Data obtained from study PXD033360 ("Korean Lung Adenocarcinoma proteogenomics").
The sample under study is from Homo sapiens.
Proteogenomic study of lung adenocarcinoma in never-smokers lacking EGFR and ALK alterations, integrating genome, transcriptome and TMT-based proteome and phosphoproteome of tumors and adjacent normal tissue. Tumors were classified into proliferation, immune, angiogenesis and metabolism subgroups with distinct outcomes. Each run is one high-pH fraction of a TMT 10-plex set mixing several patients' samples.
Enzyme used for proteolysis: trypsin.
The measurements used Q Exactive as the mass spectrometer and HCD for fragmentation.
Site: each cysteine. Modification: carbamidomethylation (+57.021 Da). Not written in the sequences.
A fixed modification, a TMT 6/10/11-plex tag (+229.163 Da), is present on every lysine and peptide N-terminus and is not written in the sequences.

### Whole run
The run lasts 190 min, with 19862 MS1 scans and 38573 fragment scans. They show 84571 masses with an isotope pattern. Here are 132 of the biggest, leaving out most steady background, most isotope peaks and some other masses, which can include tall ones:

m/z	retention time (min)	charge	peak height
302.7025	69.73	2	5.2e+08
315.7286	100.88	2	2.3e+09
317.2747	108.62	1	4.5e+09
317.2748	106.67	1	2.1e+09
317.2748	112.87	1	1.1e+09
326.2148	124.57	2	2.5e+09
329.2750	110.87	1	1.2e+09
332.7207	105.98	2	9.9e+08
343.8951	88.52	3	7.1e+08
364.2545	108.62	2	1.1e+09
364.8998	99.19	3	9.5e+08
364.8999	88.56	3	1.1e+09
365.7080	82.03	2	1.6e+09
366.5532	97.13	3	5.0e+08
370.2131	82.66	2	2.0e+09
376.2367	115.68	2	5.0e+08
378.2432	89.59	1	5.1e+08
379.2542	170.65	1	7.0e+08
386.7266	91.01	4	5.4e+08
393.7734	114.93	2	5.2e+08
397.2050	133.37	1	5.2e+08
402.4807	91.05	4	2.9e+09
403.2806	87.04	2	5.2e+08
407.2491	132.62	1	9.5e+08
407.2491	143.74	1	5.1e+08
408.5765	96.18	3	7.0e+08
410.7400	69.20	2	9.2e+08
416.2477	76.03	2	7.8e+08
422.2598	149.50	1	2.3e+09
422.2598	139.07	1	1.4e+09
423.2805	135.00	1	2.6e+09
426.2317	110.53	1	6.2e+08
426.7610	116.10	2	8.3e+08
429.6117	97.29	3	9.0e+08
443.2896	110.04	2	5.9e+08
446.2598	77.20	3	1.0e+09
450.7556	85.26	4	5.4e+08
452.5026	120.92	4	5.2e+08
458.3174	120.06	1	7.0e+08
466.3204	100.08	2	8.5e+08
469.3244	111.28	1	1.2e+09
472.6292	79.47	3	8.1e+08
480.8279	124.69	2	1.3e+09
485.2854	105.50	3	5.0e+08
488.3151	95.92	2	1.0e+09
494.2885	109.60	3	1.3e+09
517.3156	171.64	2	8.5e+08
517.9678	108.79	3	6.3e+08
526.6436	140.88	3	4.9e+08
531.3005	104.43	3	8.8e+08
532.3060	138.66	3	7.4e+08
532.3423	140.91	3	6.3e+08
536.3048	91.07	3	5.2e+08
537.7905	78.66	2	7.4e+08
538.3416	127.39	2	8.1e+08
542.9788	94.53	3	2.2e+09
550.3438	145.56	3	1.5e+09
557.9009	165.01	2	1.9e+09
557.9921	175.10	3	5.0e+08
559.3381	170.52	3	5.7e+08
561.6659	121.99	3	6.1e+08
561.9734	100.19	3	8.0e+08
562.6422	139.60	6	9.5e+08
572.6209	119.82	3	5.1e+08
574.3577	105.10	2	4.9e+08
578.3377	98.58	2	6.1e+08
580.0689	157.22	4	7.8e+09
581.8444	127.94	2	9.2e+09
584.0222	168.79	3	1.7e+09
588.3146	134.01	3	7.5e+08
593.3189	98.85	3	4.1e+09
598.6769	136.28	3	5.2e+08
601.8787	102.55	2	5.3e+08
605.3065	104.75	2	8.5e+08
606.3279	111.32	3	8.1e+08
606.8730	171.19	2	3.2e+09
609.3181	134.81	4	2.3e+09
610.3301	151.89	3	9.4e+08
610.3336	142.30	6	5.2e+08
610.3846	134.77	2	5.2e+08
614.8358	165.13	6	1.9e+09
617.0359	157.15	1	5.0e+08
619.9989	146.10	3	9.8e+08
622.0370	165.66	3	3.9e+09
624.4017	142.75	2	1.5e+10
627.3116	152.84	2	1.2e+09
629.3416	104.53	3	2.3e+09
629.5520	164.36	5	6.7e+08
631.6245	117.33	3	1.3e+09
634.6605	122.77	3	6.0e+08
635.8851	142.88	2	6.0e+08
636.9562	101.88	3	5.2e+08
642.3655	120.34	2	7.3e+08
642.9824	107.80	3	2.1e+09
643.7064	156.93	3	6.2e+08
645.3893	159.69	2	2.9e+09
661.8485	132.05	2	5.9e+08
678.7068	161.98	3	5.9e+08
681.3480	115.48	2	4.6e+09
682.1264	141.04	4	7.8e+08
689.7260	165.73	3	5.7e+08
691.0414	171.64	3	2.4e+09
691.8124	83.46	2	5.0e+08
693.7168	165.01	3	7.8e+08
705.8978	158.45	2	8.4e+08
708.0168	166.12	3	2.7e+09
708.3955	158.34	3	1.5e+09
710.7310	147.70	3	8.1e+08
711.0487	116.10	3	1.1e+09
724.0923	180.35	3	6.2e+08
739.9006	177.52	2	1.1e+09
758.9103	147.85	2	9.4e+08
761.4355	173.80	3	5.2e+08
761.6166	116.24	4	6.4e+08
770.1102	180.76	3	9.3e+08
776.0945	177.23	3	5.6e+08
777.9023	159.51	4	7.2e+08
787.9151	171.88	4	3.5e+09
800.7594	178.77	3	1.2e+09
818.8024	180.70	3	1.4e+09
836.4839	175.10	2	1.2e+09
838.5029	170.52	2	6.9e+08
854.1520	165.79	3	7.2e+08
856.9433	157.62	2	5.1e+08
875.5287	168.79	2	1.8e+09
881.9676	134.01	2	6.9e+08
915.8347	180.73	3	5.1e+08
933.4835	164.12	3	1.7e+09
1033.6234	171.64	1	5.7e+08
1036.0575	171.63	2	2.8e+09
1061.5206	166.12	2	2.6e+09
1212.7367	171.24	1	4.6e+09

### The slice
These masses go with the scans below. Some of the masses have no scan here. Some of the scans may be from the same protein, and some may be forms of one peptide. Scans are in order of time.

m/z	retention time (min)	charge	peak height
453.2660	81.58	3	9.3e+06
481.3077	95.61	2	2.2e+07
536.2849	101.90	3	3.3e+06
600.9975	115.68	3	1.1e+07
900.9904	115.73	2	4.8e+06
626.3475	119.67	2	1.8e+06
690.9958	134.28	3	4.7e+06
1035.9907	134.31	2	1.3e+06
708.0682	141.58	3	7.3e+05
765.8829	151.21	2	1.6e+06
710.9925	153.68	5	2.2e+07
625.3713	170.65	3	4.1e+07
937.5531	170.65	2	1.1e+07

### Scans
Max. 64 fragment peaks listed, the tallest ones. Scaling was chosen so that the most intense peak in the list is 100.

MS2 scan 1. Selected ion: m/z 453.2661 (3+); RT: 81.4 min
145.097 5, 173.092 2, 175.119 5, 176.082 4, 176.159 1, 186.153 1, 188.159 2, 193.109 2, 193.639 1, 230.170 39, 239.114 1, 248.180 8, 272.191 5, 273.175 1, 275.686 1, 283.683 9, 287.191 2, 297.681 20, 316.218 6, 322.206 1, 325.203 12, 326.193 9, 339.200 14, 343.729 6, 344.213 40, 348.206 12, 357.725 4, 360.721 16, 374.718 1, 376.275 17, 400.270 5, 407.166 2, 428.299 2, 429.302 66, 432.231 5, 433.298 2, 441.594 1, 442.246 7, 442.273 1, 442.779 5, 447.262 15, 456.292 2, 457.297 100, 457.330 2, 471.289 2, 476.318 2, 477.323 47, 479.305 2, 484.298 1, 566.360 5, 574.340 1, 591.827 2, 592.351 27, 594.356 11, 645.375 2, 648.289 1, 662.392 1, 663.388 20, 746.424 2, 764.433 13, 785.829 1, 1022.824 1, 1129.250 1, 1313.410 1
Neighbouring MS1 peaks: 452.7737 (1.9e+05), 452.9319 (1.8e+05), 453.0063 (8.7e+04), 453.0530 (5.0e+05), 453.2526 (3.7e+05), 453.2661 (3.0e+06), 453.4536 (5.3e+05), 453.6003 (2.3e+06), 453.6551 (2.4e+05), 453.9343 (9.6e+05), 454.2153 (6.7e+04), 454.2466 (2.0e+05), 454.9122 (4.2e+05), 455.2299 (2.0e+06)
Candidate peptides:
* GGIHTADTK (high)
Protein: RNA 3'-terminal phosphate cyclase (RTCA, O00442)
Fragment ions:
145.097 5 = int TA-CO, 173.092 2 = int TA, 175.119 5 = ?, 176.082 4 = ?, 176.159 1 = ?, 186.153 1 = ?, 188.159 2 = ?, 193.109 2 = ?, 193.639 1 = ?, 230.170 39 = tag ion, 239.114 1 = int HT, 248.180 8 = ?, 272.191 5 = ?, 273.175 1 = ?, 275.686 1 = ?, 283.683 9 = ?, 287.191 2 = b1, 297.681 20 = b4^2, 316.218 6 = a2, 322.206 1 = ?, 325.203 12 = ?, 326.193 9 = ?, 339.200 14 = b5-H2O^2, 343.729 6 = ?, 344.213 40 = b2, 348.206 12 = b5^2, 357.725 4 = ?, 360.721 16 = ?, 374.718 1 = b6-H2O^2, 376.275 17 = y1, 400.270 5 = ?, 407.166 2 = ?, 428.299 2 = ?, 429.302 66 = a3, 432.231 5 = b7-H2O^2, 433.298 2 = ?, 441.594 1 = ?, 442.246 7 = y6-H2O^2, 442.273 1 = ?, 442.779 5 = ?, 447.262 15 = p-H2O^3, 456.292 2 = ?, 457.297 100 = b3, 457.330 2 = ?, 471.289 2 = ?, 476.318 2 = ?, 477.323 47 = y2, 479.305 2 = ?, 484.298 1 = ?, 566.360 5 = a4, 574.340 1 = y3-H2O, 591.827 2 = ?, 592.351 27 = y3, 594.356 11 = b4, 645.375 2 = y4-H2O, 648.289 1 = ?, 662.392 1 = ?, 663.388 20 = y4, 746.424 2 = y5-H2O, 764.433 13 = y5, 785.829 1 = ?, 1022.824 1 = ?, 1129.250 1 = ?, 1313.410 1 = ?

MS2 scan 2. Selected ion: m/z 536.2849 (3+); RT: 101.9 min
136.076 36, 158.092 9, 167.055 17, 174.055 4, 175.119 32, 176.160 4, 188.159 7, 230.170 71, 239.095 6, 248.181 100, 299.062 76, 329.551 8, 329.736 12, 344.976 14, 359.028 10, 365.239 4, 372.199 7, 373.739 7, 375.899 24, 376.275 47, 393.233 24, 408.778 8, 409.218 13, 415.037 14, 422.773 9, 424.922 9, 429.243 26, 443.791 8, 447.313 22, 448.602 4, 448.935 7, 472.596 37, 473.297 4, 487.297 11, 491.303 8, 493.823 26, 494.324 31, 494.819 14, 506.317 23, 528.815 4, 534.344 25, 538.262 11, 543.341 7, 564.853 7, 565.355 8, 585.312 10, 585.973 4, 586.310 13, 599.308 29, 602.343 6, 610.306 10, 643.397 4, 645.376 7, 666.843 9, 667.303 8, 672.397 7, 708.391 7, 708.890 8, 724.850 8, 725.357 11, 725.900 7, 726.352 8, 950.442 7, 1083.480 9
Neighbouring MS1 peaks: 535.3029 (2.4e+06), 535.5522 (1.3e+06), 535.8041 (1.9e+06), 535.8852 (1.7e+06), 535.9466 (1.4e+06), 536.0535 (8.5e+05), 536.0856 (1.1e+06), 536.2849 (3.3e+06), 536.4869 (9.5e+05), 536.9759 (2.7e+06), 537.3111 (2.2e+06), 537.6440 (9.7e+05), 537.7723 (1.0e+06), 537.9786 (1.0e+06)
Candidate peptides:
* YIYNREEYAR picked at isotope +1 (fairly high)
Protein: HLA class II histocompatibility antigen, DQ beta 1 chain (HLA-DQB1, P01920)
Fragment ions:
136.076 36 = immonium Y, 158.092 9 = y1-NH3, 167.055 17 = ?, 174.055 4 = ?, 175.119 32 = y1, 176.160 4 = ?, 188.159 7 = ?, 230.170 71 = tag ion, 239.095 6 = ?, 248.181 100 = ?, 299.062 76 = ?, 329.551 8 = ?, 329.736 12 = ?, 344.976 14 = ?, 359.028 10 = ?, 365.239 4 = a1, 372.199 7 = ?, 373.739 7 = ?, 375.899 24 = ?, 376.275 47 = ?, 393.233 24 = b1, 408.778 8 = ?, 409.218 13 = y3, 415.037 14 = ?, 422.773 9 = ?, 424.922 9 = ?, 429.243 26 = ?, 443.791 8 = ?, 447.313 22 = ?, 448.602 4 = ?, 448.935 7 = ?, 472.596 37 = ?, 473.297 4 = ?, 487.297 11 = ?, 491.303 8 = ?, 493.823 26 = ?, 494.324 31 = ?, 494.819 14 = ?, 506.317 23 = b2, 528.815 4 = ?, 534.344 25 = ?, 538.262 11 = y4, 543.341 7 = ?, 564.853 7 = ?, 565.355 8 = ?, 585.312 10 = ?, 585.973 4 = ?, 586.310 13 = ?, 599.308 29 = b7^2, 602.343 6 = ?, 610.306 10 = ?, 643.397 4 = ?, 645.376 7 = ?, 666.843 9 = ?, 667.303 8 = y5, 672.397 7 = ?, 708.391 7 = ?, 708.890 8 = ?, 724.850 8 = ?, 725.357 11 = ?, 725.900 7 = ?, 726.352 8 = ?, 950.442 7 = ?, 1083.480 9 = y8-NH3

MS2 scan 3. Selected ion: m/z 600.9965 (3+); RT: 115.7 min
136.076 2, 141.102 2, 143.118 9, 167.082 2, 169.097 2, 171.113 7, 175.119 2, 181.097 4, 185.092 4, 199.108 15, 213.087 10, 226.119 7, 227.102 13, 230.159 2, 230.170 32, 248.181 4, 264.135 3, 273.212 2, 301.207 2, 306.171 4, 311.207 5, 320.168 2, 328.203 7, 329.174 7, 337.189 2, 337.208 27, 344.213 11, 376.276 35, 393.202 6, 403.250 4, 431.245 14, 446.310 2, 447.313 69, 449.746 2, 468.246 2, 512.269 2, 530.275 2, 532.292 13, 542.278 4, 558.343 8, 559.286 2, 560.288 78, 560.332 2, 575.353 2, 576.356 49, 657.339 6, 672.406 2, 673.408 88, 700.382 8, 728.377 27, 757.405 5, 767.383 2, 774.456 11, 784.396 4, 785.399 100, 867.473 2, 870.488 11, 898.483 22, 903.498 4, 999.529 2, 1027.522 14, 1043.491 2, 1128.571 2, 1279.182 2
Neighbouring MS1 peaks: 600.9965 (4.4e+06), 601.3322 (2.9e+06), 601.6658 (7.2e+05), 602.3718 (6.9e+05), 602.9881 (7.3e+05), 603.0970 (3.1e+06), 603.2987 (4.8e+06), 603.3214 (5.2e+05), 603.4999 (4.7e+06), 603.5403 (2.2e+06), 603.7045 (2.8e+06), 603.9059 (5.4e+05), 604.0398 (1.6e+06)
Candidate peptides:
* NSEPAGLETPEAK (high)
Protein: Bifunctional glutamate/proline--tRNA ligase (EPRS1, P07814)
Fragment ions:
136.076 2 = ?, 141.102 2 = int PA-CO, 143.118 9 = int GL-CO, 167.082 2 = ?, 169.097 2 = int PA, 171.113 7 = int GL, 175.119 2 = ?, 181.097 4 = int TP-H2O, 185.092 4 = ?, 199.108 15 = int TP, 213.087 10 = ?, 226.119 7 = int PAG, 227.102 13 = int EP, 230.159 2 = ?, 230.170 32 = tag ion, 248.181 4 = ?, 264.135 3 = ?, 273.212 2 = ?, 301.207 2 = ?, 306.171 4 = ?, 311.207 5 = ?, 320.168 2 = ?, 328.203 7 = y4-H2O^2, 329.174 7 = ?, 337.189 2 = ?, 337.208 27 = y4^2, 344.213 11 = b1, 376.276 35 = y1, 393.202 6 = ?, 403.250 4 = a2, 431.245 14 = b2, 446.310 2 = ?, 447.313 69 = y2, 449.746 2 = ?, 468.246 2 = int PAGLE, 512.269 2 = ?, 530.275 2 = ?, 532.292 13 = a3, 542.278 4 = b3-H2O, 558.343 8 = y3-H2O, 559.286 2 = ?, 560.288 78 = b3, 560.332 2 = ?, 575.353 2 = ?, 576.356 49 = y3, 657.339 6 = b4, 672.406 2 = ?, 673.408 88 = y4, 700.382 8 = a5, 728.377 27 = b5, 757.405 5 = a6, 767.383 2 = b6-H2O, 774.456 11 = y5, 784.396 4 = ?, 785.399 100 = b6, 867.473 2 = ?, 870.488 11 = a7, 898.483 22 = b7, 903.498 4 = y6, 999.529 2 = a8, 1027.522 14 = b8, 1043.491 2 = ?, 1128.571 2 = b9, 1279.182 2 = ?

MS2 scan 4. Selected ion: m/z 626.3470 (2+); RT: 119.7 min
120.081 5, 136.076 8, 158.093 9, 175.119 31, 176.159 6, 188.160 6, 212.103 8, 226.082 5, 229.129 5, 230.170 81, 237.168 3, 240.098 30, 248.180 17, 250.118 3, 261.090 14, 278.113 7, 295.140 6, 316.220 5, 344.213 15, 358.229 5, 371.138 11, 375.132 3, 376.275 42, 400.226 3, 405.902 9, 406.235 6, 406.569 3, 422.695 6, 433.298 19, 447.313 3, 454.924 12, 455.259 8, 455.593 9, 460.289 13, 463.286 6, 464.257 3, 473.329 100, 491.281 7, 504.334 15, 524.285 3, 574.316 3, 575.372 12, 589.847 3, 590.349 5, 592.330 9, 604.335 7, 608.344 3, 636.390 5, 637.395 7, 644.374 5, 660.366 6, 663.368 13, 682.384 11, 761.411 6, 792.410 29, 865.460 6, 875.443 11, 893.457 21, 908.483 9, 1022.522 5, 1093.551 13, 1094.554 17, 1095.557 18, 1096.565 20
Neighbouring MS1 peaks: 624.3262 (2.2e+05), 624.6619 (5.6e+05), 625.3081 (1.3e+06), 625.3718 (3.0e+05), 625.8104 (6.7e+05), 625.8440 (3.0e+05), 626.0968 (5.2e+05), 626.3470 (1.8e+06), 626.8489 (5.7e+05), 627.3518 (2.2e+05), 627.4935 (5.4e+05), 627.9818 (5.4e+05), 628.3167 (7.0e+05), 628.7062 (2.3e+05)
Candidate peptides:
* NFTAETIAR (high)
Protein: Sorting nexin-21 (SNX21, Q969T3)
Fragment ions:
120.081 5 = immonium F, 136.076 8 = ?, 158.093 9 = y1-NH3, 175.119 31 = y1, 176.159 6 = ?, 188.160 6 = ?, 212.103 8 = ?, 226.082 5 = ?, 229.129 5 = y2-NH3, 230.170 81 = tag ion, 237.168 3 = ?, 240.098 30 = ?, 248.180 17 = ?, 250.118 3 = ?, 261.090 14 = ?, 278.113 7 = ?, 295.140 6 = ?, 316.220 5 = a1, 344.213 15 = b1, 358.229 5 = ?, 371.138 11 = ?, 375.132 3 = ?, 376.275 42 = ?, 400.226 3 = ?, 405.902 9 = ?, 406.235 6 = ?, 406.569 3 = ?, 422.695 6 = ?, 433.298 19 = ?, 447.313 3 = ?, 454.924 12 = ?, 455.259 8 = ?, 455.593 9 = ?, 460.289 13 = y4, 463.286 6 = a2, 464.257 3 = ?, 473.329 100 = ?, 491.281 7 = b2, 504.334 15 = ?, 524.285 3 = ?, 574.316 3 = b3-H2O, 575.372 12 = ?, 589.847 3 = ?, 590.349 5 = ?, 592.330 9 = b3, 604.335 7 = ?, 608.344 3 = ?, 636.390 5 = ?, 637.395 7 = ?, 644.374 5 = ?, 660.366 6 = y6, 663.368 13 = b4, 682.384 11 = ?, 761.411 6 = y7, 792.410 29 = b5, 865.460 6 = a6, 875.443 11 = b6-H2O, 893.457 21 = b6, 908.483 9 = y8, 1022.522 5 = ?, 1093.551 13 = ?, 1094.554 17 = ?, 1095.557 18 = ?, 1096.565 20 = ?

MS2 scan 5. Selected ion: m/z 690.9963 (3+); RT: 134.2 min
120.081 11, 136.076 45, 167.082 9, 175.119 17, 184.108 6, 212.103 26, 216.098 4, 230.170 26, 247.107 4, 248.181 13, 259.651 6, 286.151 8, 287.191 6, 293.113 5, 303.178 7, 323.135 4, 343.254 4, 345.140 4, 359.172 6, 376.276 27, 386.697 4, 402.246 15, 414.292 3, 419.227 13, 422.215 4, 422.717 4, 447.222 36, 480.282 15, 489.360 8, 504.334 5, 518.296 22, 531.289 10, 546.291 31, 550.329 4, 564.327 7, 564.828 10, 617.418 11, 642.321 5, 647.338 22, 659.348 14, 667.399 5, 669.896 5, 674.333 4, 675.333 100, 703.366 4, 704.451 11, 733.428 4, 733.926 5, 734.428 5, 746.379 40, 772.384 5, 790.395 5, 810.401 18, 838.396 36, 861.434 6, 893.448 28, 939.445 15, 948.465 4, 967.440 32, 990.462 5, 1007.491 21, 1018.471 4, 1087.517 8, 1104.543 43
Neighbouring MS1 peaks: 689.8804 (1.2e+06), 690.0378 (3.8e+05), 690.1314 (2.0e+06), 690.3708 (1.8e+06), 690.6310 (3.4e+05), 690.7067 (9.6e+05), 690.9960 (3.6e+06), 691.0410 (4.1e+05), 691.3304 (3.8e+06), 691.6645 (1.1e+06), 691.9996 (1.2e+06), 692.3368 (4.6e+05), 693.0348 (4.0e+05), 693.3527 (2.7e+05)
Candidate peptides:
* GCVEYEPNFSQEVQR (high)
Protein: Glutathione hydrolase 5 proenzyme (GGT5, P36269)
Fragment ions:
120.081 11 = immonium F, 136.076 45 = immonium Y, 167.082 9 = ?, 175.119 17 = y1, 184.108 6 = int PN-CO, 212.103 26 = int PN, 216.098 4 = int SQ, 230.170 26 = tag ion, 247.107 4 = ?, 248.181 13 = ?, 259.651 6 = ?, 286.151 8 = y2-NH3, 287.191 6 = b1, 293.113 5 = int EY, 303.178 7 = y2, 323.135 4 = ?, 343.254 4 = ?, 345.140 4 = int SQE, 359.172 6 = int PNF, 376.276 27 = ?, 386.697 4 = ?, 402.246 15 = y3, 414.292 3 = ?, 419.227 13 = a2, 422.215 4 = ?, 422.717 4 = ?, 447.222 36 = b2, 480.282 15 = ?, 489.360 8 = ?, 504.334 5 = ?, 518.296 22 = a3, 531.289 10 = y4, 546.291 31 = b3, 550.329 4 = ?, 564.327 7 = ?, 564.828 10 = ?, 617.418 11 = ?, 642.321 5 = y5-NH3, 647.338 22 = a4, 659.348 14 = y5, 667.399 5 = ?, 669.896 5 = ?, 674.333 4 = ?, 675.333 100 = b4, 703.366 4 = ?, 704.451 11 = ?, 733.428 4 = ?, 733.926 5 = ?, 734.428 5 = ?, 746.379 40 = y6, 772.384 5 = ?, 790.395 5 = ?, 810.401 18 = a5, 838.396 36 = b5, 861.434 6 = ?, 893.448 28 = y7, 939.445 15 = a6, 948.465 4 = ?, 967.440 32 = b6, 990.462 5 = y8-NH3, 1007.491 21 = y8, 1018.471 4 = ?, 1087.517 8 = y9-NH3, 1104.543 43 = y9

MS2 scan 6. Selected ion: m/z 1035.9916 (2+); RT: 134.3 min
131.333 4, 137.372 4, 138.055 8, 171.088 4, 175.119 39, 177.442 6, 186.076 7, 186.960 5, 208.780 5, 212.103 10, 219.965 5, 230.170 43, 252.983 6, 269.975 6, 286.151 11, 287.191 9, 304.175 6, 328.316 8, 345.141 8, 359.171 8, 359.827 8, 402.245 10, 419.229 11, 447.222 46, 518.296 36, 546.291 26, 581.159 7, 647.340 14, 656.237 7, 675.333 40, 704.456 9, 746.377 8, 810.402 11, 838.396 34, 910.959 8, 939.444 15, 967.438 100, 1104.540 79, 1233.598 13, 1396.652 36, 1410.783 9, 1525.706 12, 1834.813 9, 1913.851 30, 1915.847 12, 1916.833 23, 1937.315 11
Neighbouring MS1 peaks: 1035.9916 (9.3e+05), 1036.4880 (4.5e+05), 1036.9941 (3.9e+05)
Same neutral mass as scan 5, at another charge and at about the same time. The peaks in common include scan 5's b3, b4, b5, b6, y1, y3, y6 and y9.
Candidate peptides:
* GCVEYEPNFSQEVQR (high)
Protein: Glutathione hydrolase 5 proenzyme (GGT5, P36269)
Fragment ions:
131.333 4 = ?, 137.372 4 = ?, 138.055 8 = ?, 171.088 4 = ?, 175.119 39 = y1, 177.442 6 = ?, 186.076 7 = ?, 186.960 5 = ?, 208.780 5 = ?, 212.103 10 = int PN, 219.965 5 = ?, 230.170 43 = tag ion, 252.983 6 = ?, 269.975 6 = ?, 286.151 11 = y2-NH3, 287.191 9 = b1, 304.175 6 = ?, 328.316 8 = ?, 345.141 8 = int SQE, 359.171 8 = int PNF, 359.827 8 = ?, 402.245 10 = y3, 419.229 11 = a2, 447.222 46 = b2, 518.296 36 = a3, 546.291 26 = b3, 581.159 7 = ?, 647.340 14 = a4, 656.237 7 = ?, 675.333 40 = b4, 704.456 9 = ?, 746.377 8 = y6, 810.402 11 = a5, 838.396 34 = b5, 910.959 8 = ?, 939.444 15 = a6, 967.438 100 = b6, 1104.540 79 = y9, 1233.598 13 = y10, 1396.652 36 = y11, 1410.783 9 = ?, 1525.706 12 = y12, 1834.813 9 = ?, 1913.851 30 = ?, 1915.847 12 = ?, 1916.833 23 = ?, 1937.315 11 = ?

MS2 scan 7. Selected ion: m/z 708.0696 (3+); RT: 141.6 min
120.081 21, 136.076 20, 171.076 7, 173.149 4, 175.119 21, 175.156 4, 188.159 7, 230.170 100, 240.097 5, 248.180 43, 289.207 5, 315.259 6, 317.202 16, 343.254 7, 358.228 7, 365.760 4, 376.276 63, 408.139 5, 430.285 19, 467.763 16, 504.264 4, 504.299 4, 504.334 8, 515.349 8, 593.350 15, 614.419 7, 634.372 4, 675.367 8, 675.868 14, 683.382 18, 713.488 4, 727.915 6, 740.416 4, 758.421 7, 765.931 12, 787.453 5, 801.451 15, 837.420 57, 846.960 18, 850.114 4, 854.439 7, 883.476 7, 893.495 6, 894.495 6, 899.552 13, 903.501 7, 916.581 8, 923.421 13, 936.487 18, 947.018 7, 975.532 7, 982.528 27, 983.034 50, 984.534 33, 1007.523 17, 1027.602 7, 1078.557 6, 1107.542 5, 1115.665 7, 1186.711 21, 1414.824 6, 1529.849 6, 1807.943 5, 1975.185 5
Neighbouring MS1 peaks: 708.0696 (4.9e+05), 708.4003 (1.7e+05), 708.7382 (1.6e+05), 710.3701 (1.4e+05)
Candidate peptides:
* SLYDEVAAQGEVVRK (high)
Protein: Bifunctional glutamate/proline--tRNA ligase (EPRS1, P07814)
Fragment ions:
120.081 21 = ?, 136.076 20 = immonium Y, 171.076 7 = ?, 173.149 4 = ?, 175.119 21 = ?, 175.156 4 = ?, 188.159 7 = ?, 230.170 100 = tag ion, 240.097 5 = ?, 248.180 43 = ?, 289.207 5 = a1, 315.259 6 = ?, 317.202 16 = b1, 343.254 7 = ?, 358.228 7 = ?, 365.760 4 = y4^2, 376.276 63 = y1, 408.139 5 = int YDE, 430.285 19 = b2, 467.763 16 = ?, 504.264 4 = ?, 504.299 4 = ?, 504.334 8 = ?, 515.349 8 = y2-NH3, 593.350 15 = b3, 614.419 7 = y3-NH3, 634.372 4 = ?, 675.367 8 = ?, 675.868 14 = ?, 683.382 18 = ?, 713.488 4 = y4-NH3, 727.915 6 = ?, 740.416 4 = ?, 758.421 7 = ?, 765.931 12 = ?, 787.453 5 = ?, 801.451 15 = ?, 837.420 57 = b5, 846.960 18 = y13^2, 850.114 4 = ?, 854.439 7 = ?, 883.476 7 = ?, 893.495 6 = ?, 894.495 6 = y14-H2O^2, 899.552 13 = y6-NH3, 903.501 7 = y14^2, 916.581 8 = y6, 923.421 13 = ?, 936.487 18 = b6, 947.018 7 = ?, 975.532 7 = ?, 982.528 27 = ?, 983.034 50 = ?, 984.534 33 = ?, 1007.523 17 = b7, 1027.602 7 = y7-NH3, 1078.557 6 = b8, 1107.542 5 = ?, 1115.665 7 = y8, 1186.711 21 = y9, 1414.824 6 = y11, 1529.849 6 = y12, 1807.943 5 = ?, 1975.185 5 = ?

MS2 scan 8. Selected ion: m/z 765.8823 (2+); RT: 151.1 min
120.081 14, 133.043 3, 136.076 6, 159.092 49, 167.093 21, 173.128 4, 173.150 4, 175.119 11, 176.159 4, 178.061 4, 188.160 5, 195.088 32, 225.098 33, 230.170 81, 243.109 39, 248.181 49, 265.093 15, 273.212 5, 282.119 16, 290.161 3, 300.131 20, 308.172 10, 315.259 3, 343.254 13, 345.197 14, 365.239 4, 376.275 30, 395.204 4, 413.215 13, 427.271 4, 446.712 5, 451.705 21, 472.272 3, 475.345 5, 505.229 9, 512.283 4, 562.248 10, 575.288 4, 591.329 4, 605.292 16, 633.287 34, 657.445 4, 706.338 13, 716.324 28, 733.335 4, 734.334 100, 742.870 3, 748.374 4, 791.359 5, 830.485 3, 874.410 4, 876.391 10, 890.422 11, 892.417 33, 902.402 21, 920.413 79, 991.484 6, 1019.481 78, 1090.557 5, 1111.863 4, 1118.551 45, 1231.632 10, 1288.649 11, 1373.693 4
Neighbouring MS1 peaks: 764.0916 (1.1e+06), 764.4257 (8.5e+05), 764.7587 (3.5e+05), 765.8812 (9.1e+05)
Candidate peptides:
* DCGATWVVLGHS (high)
Protein: Triosephosphate isomerase (TPI1, P60174)
Fragment ions:
120.081 14 = ?, 133.043 3 = immonium C(cam), 136.076 6 = ?, 159.092 49 = immonium W, 167.093 21 = int GH-CO, 173.128 4 = ?, 173.150 4 = ?, 175.119 11 = ?, 176.159 4 = ?, 178.061 4 = ?, 188.160 5 = ?, 195.088 32 = int GH, 225.098 33 = y2-H2O, 230.170 81 = tag ion, 243.109 39 = y2, 248.181 49 = ?, 265.093 15 = ?, 273.212 5 = ?, 282.119 16 = y3-H2O, 290.161 3 = ?, 300.131 20 = y3, 308.172 10 = int LGH, 315.259 3 = ?, 343.254 13 = ?, 345.197 14 = b1, 365.239 4 = ?, 376.275 30 = ?, 395.204 4 = y4-H2O, 413.215 13 = y4, 427.271 4 = ?, 446.712 5 = ?, 451.705 21 = ?, 472.272 3 = ?, 475.345 5 = ?, 505.229 9 = b2, 512.283 4 = y5, 562.248 10 = b3, 575.288 4 = ?, 591.329 4 = ?, 605.292 16 = a4, 633.287 34 = b4, 657.445 4 = ?, 706.338 13 = a5, 716.324 28 = b5-H2O, 733.335 4 = ?, 734.334 100 = b5, 742.870 3 = ?, 748.374 4 = ?, 791.359 5 = ?, 830.485 3 = ?, 874.410 4 = ?, 876.391 10 = ?, 890.422 11 = ?, 892.417 33 = a6, 902.402 21 = b6-H2O, 920.413 79 = b6, 991.484 6 = a7, 1019.481 78 = b7, 1090.557 5 = a8, 1111.863 4 = ?, 1118.551 45 = b8, 1231.632 10 = b9, 1288.649 11 = b10, 1373.693 4 = ?

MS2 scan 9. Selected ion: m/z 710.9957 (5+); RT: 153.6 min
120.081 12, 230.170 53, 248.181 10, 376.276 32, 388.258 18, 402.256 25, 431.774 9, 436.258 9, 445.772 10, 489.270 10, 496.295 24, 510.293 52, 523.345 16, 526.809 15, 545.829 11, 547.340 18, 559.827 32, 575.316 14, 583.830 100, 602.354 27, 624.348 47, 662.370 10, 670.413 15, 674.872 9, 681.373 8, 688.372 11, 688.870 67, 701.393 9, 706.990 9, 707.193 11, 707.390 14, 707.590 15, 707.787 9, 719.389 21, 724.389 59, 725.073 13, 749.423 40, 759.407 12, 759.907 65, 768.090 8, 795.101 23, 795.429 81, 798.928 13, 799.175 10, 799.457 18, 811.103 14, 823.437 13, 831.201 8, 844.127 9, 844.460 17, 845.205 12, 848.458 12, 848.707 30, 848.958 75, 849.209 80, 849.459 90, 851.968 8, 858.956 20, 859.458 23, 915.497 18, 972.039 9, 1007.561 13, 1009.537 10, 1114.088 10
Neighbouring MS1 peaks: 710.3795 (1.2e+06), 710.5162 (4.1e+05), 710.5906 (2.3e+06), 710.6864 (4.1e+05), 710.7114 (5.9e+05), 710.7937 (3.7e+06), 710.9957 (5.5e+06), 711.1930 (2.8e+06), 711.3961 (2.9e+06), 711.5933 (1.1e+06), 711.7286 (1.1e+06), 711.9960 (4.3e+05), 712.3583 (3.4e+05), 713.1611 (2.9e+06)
Candidate peptides:
* KSESEVEEAAAIIAQRPDNPREFFK picked at isotope +2 (high)
Protein: Drebrin (DBN1, Q16643)
Fragment ions:
120.081 12 = immonium F, 230.170 53 = tag ion, 248.181 10 = ?, 376.276 32 = y1, 388.258 18 = ?, 402.256 25 = b3^2, 431.774 9 = ?, 436.258 9 = ?, 445.772 10 = b4^2, 489.270 10 = ?, 496.295 24 = ?, 510.293 52 = b5^2, 523.345 16 = y2, 526.809 15 = y6^2, 545.829 11 = ?, 547.340 18 = ?, 559.827 32 = b6^2, 575.316 14 = y7-NH3^2, 583.830 100 = y7^2, 602.354 27 = ?, 624.348 47 = b7^2, 662.370 10 = ?, 670.413 15 = y3, 674.872 9 = ?, 681.373 8 = ?, 688.372 11 = ?, 688.870 67 = b8^2, 701.393 9 = y16^3, 706.990 9 = p-H2O^5, 707.193 11 = p-NH3^5, 707.390 14 = p-NH3^5 iso1, 707.590 15 = p-NH3^5 iso2, 707.787 9 = p-NH3^5 iso3, 719.389 21 = ?, 724.389 59 = b9^2, 725.073 13 = y17^3, 749.423 40 = ?, 759.407 12 = y10-NH3^2, 759.907 65 = b10^2, 768.090 8 = y18^3, 795.101 23 = b18^3, 795.429 81 = b11^2, 798.928 13 = ?, 799.175 10 = ?, 799.457 18 = y4, 811.103 14 = y19^3, 823.437 13 = y11-NH3^2, 831.201 8 = ?, 844.127 9 = y20^3, 844.460 17 = y20^3 iso1, 845.205 12 = ?, 848.458 12 = ?, 848.707 30 = ?, 848.958 75 = ?, 849.209 80 = ?, 849.459 90 = ?, 851.968 8 = b12^2, 858.956 20 = y12-NH3^2, 859.458 23 = y12-NH3^2 iso1, 915.497 18 = y13-NH3^2, 972.039 9 = y14-NH3^2, 1007.561 13 = y15-NH3^2, 1009.537 10 = b23^3, 1114.088 10 = ?

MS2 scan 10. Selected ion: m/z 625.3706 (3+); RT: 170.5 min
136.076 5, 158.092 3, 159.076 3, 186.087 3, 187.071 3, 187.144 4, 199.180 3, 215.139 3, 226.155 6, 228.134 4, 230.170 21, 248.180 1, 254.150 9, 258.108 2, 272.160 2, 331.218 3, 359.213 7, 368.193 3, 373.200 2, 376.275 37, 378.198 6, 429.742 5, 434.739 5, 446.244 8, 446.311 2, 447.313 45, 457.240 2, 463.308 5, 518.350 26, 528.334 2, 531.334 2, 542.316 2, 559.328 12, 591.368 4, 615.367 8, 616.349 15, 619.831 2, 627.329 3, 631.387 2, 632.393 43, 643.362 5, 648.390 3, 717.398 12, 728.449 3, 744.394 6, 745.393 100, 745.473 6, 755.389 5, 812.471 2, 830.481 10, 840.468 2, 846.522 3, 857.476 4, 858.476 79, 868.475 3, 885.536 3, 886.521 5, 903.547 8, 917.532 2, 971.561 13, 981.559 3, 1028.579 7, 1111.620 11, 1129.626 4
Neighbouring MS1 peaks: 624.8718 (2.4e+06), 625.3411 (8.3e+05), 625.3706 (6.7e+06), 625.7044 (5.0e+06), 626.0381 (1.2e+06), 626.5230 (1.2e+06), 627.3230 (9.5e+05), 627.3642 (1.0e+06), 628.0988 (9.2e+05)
Candidate peptides:
* Q[Deamidated]SLGELIGTLNAAK (high)
Protein: Triosephosphate isomerase (TPI1, P60174)
Fragment ions:
136.076 5 = ?, 158.092 3 = int NA-CO, 159.076 3 = int GT, 186.087 3 = int NA, 187.071 3 = int GE, 187.144 4 = int TL-CO, 199.180 3 = ?, 215.139 3 = int TL, 226.155 6 = ?, 228.134 4 = int LN, 230.170 21 = tag ion, 248.180 1 = ?, 254.150 9 = int IGT-H2O, 258.108 2 = ?, 272.160 2 = int IGT, 331.218 3 = a1, 359.213 7 = b1, 368.193 3 = ?, 373.200 2 = ?, 376.275 37 = y1, 378.198 6 = ?, 429.742 5 = ?, 434.739 5 = ?, 446.244 8 = b2, 446.311 2 = ?, 447.313 45 = y2, 457.240 2 = ?, 463.308 5 = ?, 518.350 26 = y3, 528.334 2 = ?, 531.334 2 = a3, 542.316 2 = ?, 559.328 12 = b3, 591.368 4 = ?, 615.367 8 = y4-NH3, 616.349 15 = b4, 619.831 2 = ?, 627.329 3 = ?, 631.387 2 = ?, 632.393 43 = y4, 643.362 5 = ?, 648.390 3 = ?, 717.398 12 = a5, 728.449 3 = y5-NH3, 744.394 6 = ?, 745.393 100 = b5, 745.473 6 = y5, 755.389 5 = ?, 812.471 2 = ?, 830.481 10 = a6, 840.468 2 = b6-H2O, 846.522 3 = y6, 857.476 4 = ?, 858.476 79 = b6, 868.475 3 = ?, 885.536 3 = y7-H2O, 886.521 5 = y7-NH3, 903.547 8 = y7, 917.532 2 = ?, 971.561 13 = b7, 981.559 3 = ?, 1028.579 7 = b8, 1111.620 11 = b9-H2O, 1129.626 4 = b9

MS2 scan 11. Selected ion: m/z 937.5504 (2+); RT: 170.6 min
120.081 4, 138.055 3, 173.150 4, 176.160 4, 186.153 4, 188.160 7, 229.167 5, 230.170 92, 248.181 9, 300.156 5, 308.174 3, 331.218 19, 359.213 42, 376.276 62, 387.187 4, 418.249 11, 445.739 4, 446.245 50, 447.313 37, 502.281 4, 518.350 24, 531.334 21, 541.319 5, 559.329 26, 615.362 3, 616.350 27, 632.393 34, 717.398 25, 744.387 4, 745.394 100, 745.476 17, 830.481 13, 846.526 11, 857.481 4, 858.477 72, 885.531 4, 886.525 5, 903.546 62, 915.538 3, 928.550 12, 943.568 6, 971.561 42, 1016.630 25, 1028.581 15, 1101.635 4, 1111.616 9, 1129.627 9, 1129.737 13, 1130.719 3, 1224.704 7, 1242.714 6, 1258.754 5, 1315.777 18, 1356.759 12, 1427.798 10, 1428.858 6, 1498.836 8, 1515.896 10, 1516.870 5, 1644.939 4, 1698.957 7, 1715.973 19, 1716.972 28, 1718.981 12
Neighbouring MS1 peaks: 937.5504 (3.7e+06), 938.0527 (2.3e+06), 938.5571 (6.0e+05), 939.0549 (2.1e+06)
The same neutral mass as scan 10, at another charge and at about the same time. Shared peaks include scan 10's b9, y1, y2, y3, y4, y5, y6 and y7.
Candidate peptides:
* Q[Deamidated]SLGELIGTLNAAK (high)
Protein: Triosephosphate isomerase (TPI1, P60174)
Fragment ions:
120.081 4 = ?, 138.055 3 = ?, 173.150 4 = ?, 176.160 4 = ?, 186.153 4 = ?, 188.160 7 = ?, 229.167 5 = ?, 230.170 92 = tag ion, 248.181 9 = ?, 300.156 5 = int LGE, 308.174 3 = ?, 331.218 19 = a1, 359.213 42 = b1, 376.276 62 = y1, 387.187 4 = int SLGE, 418.249 11 = a2, 445.739 4 = ?, 446.245 50 = b2, 447.313 37 = y2, 502.281 4 = ?, 518.350 24 = y3, 531.334 21 = a3, 541.319 5 = b3-H2O, 559.329 26 = b3, 615.362 3 = y4-NH3, 616.350 27 = b4, 632.393 34 = y4, 717.398 25 = a5, 744.387 4 = ?, 745.394 100 = b5, 745.476 17 = y5, 830.481 13 = a6, 846.526 11 = y6, 857.481 4 = ?, 858.477 72 = b6, 885.531 4 = y7-H2O, 886.525 5 = y7-NH3, 903.546 62 = y7, 915.538 3 = ?, 928.550 12 = p-H2O^2, 943.568 6 = a7, 971.561 42 = b7, 1016.630 25 = y8, 1028.581 15 = b8, 1101.635 4 = a9, 1111.616 9 = b9-H2O, 1129.627 9 = b9, 1129.737 13 = ?, 1130.719 3 = ?, 1224.704 7 = b10-H2O, 1242.714 6 = b10, 1258.754 5 = y10, 1315.777 18 = y11, 1356.759 12 = b11, 1427.798 10 = b12, 1428.858 6 = y12, 1498.836 8 = b13, 1515.896 10 = y13, 1516.870 5 = ?, 1644.939 4 = ?, 1698.957 7 = ?, 1715.973 19 = ?, 1716.972 28 = ?, 1718.981 12 = ?

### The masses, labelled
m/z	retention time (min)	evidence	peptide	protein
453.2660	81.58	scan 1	GGIHTADTK	RTCA
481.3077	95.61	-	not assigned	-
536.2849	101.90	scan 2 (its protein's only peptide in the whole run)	YIYNREEYAR picked at isotope +1	HLA-DQB1 (rests on one peptide)
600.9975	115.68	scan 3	NSEPAGLETPEAK	EPRS1
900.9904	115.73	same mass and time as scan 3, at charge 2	NSEPAGLETPEAK	EPRS1
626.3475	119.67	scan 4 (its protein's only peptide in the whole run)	NFTAETIAR	SNX21 (rests on one peptide)
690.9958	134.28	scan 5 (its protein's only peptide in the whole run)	GCVEYEPNFSQEVQR	GGT5 (rests on one peptide)
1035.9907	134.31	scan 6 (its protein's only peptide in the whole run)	GCVEYEPNFSQEVQR	GGT5 (rests on one peptide)
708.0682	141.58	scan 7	SLYDEVAAQGEVVRK	EPRS1
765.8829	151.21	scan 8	DCGATWVVLGHS	TPI1
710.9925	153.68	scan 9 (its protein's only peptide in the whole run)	KSESEVEEAAAIIAQRPDNPREFFK picked at isotope +2	DBN1 (rests on one peptide)
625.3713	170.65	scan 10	Q[Deamidated]SLGELIGTLNAAK	TPI1
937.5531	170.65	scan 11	Q[Deamidated]SLGELIGTLNAAK	TPI1

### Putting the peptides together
- Scans 3 and 7: 2 peptides of Bifunctional glutamate/proline--tRNA ligase (EPRS1, P07814). These scans cover residues 825-839 and 890-902 of its 1512 residues.
- Scans 8, 10 and 11: 2 peptides of Triosephosphate isomerase (TPI1, P60174). These scans cover residues 20-33 and 86-97 of its 249 residues.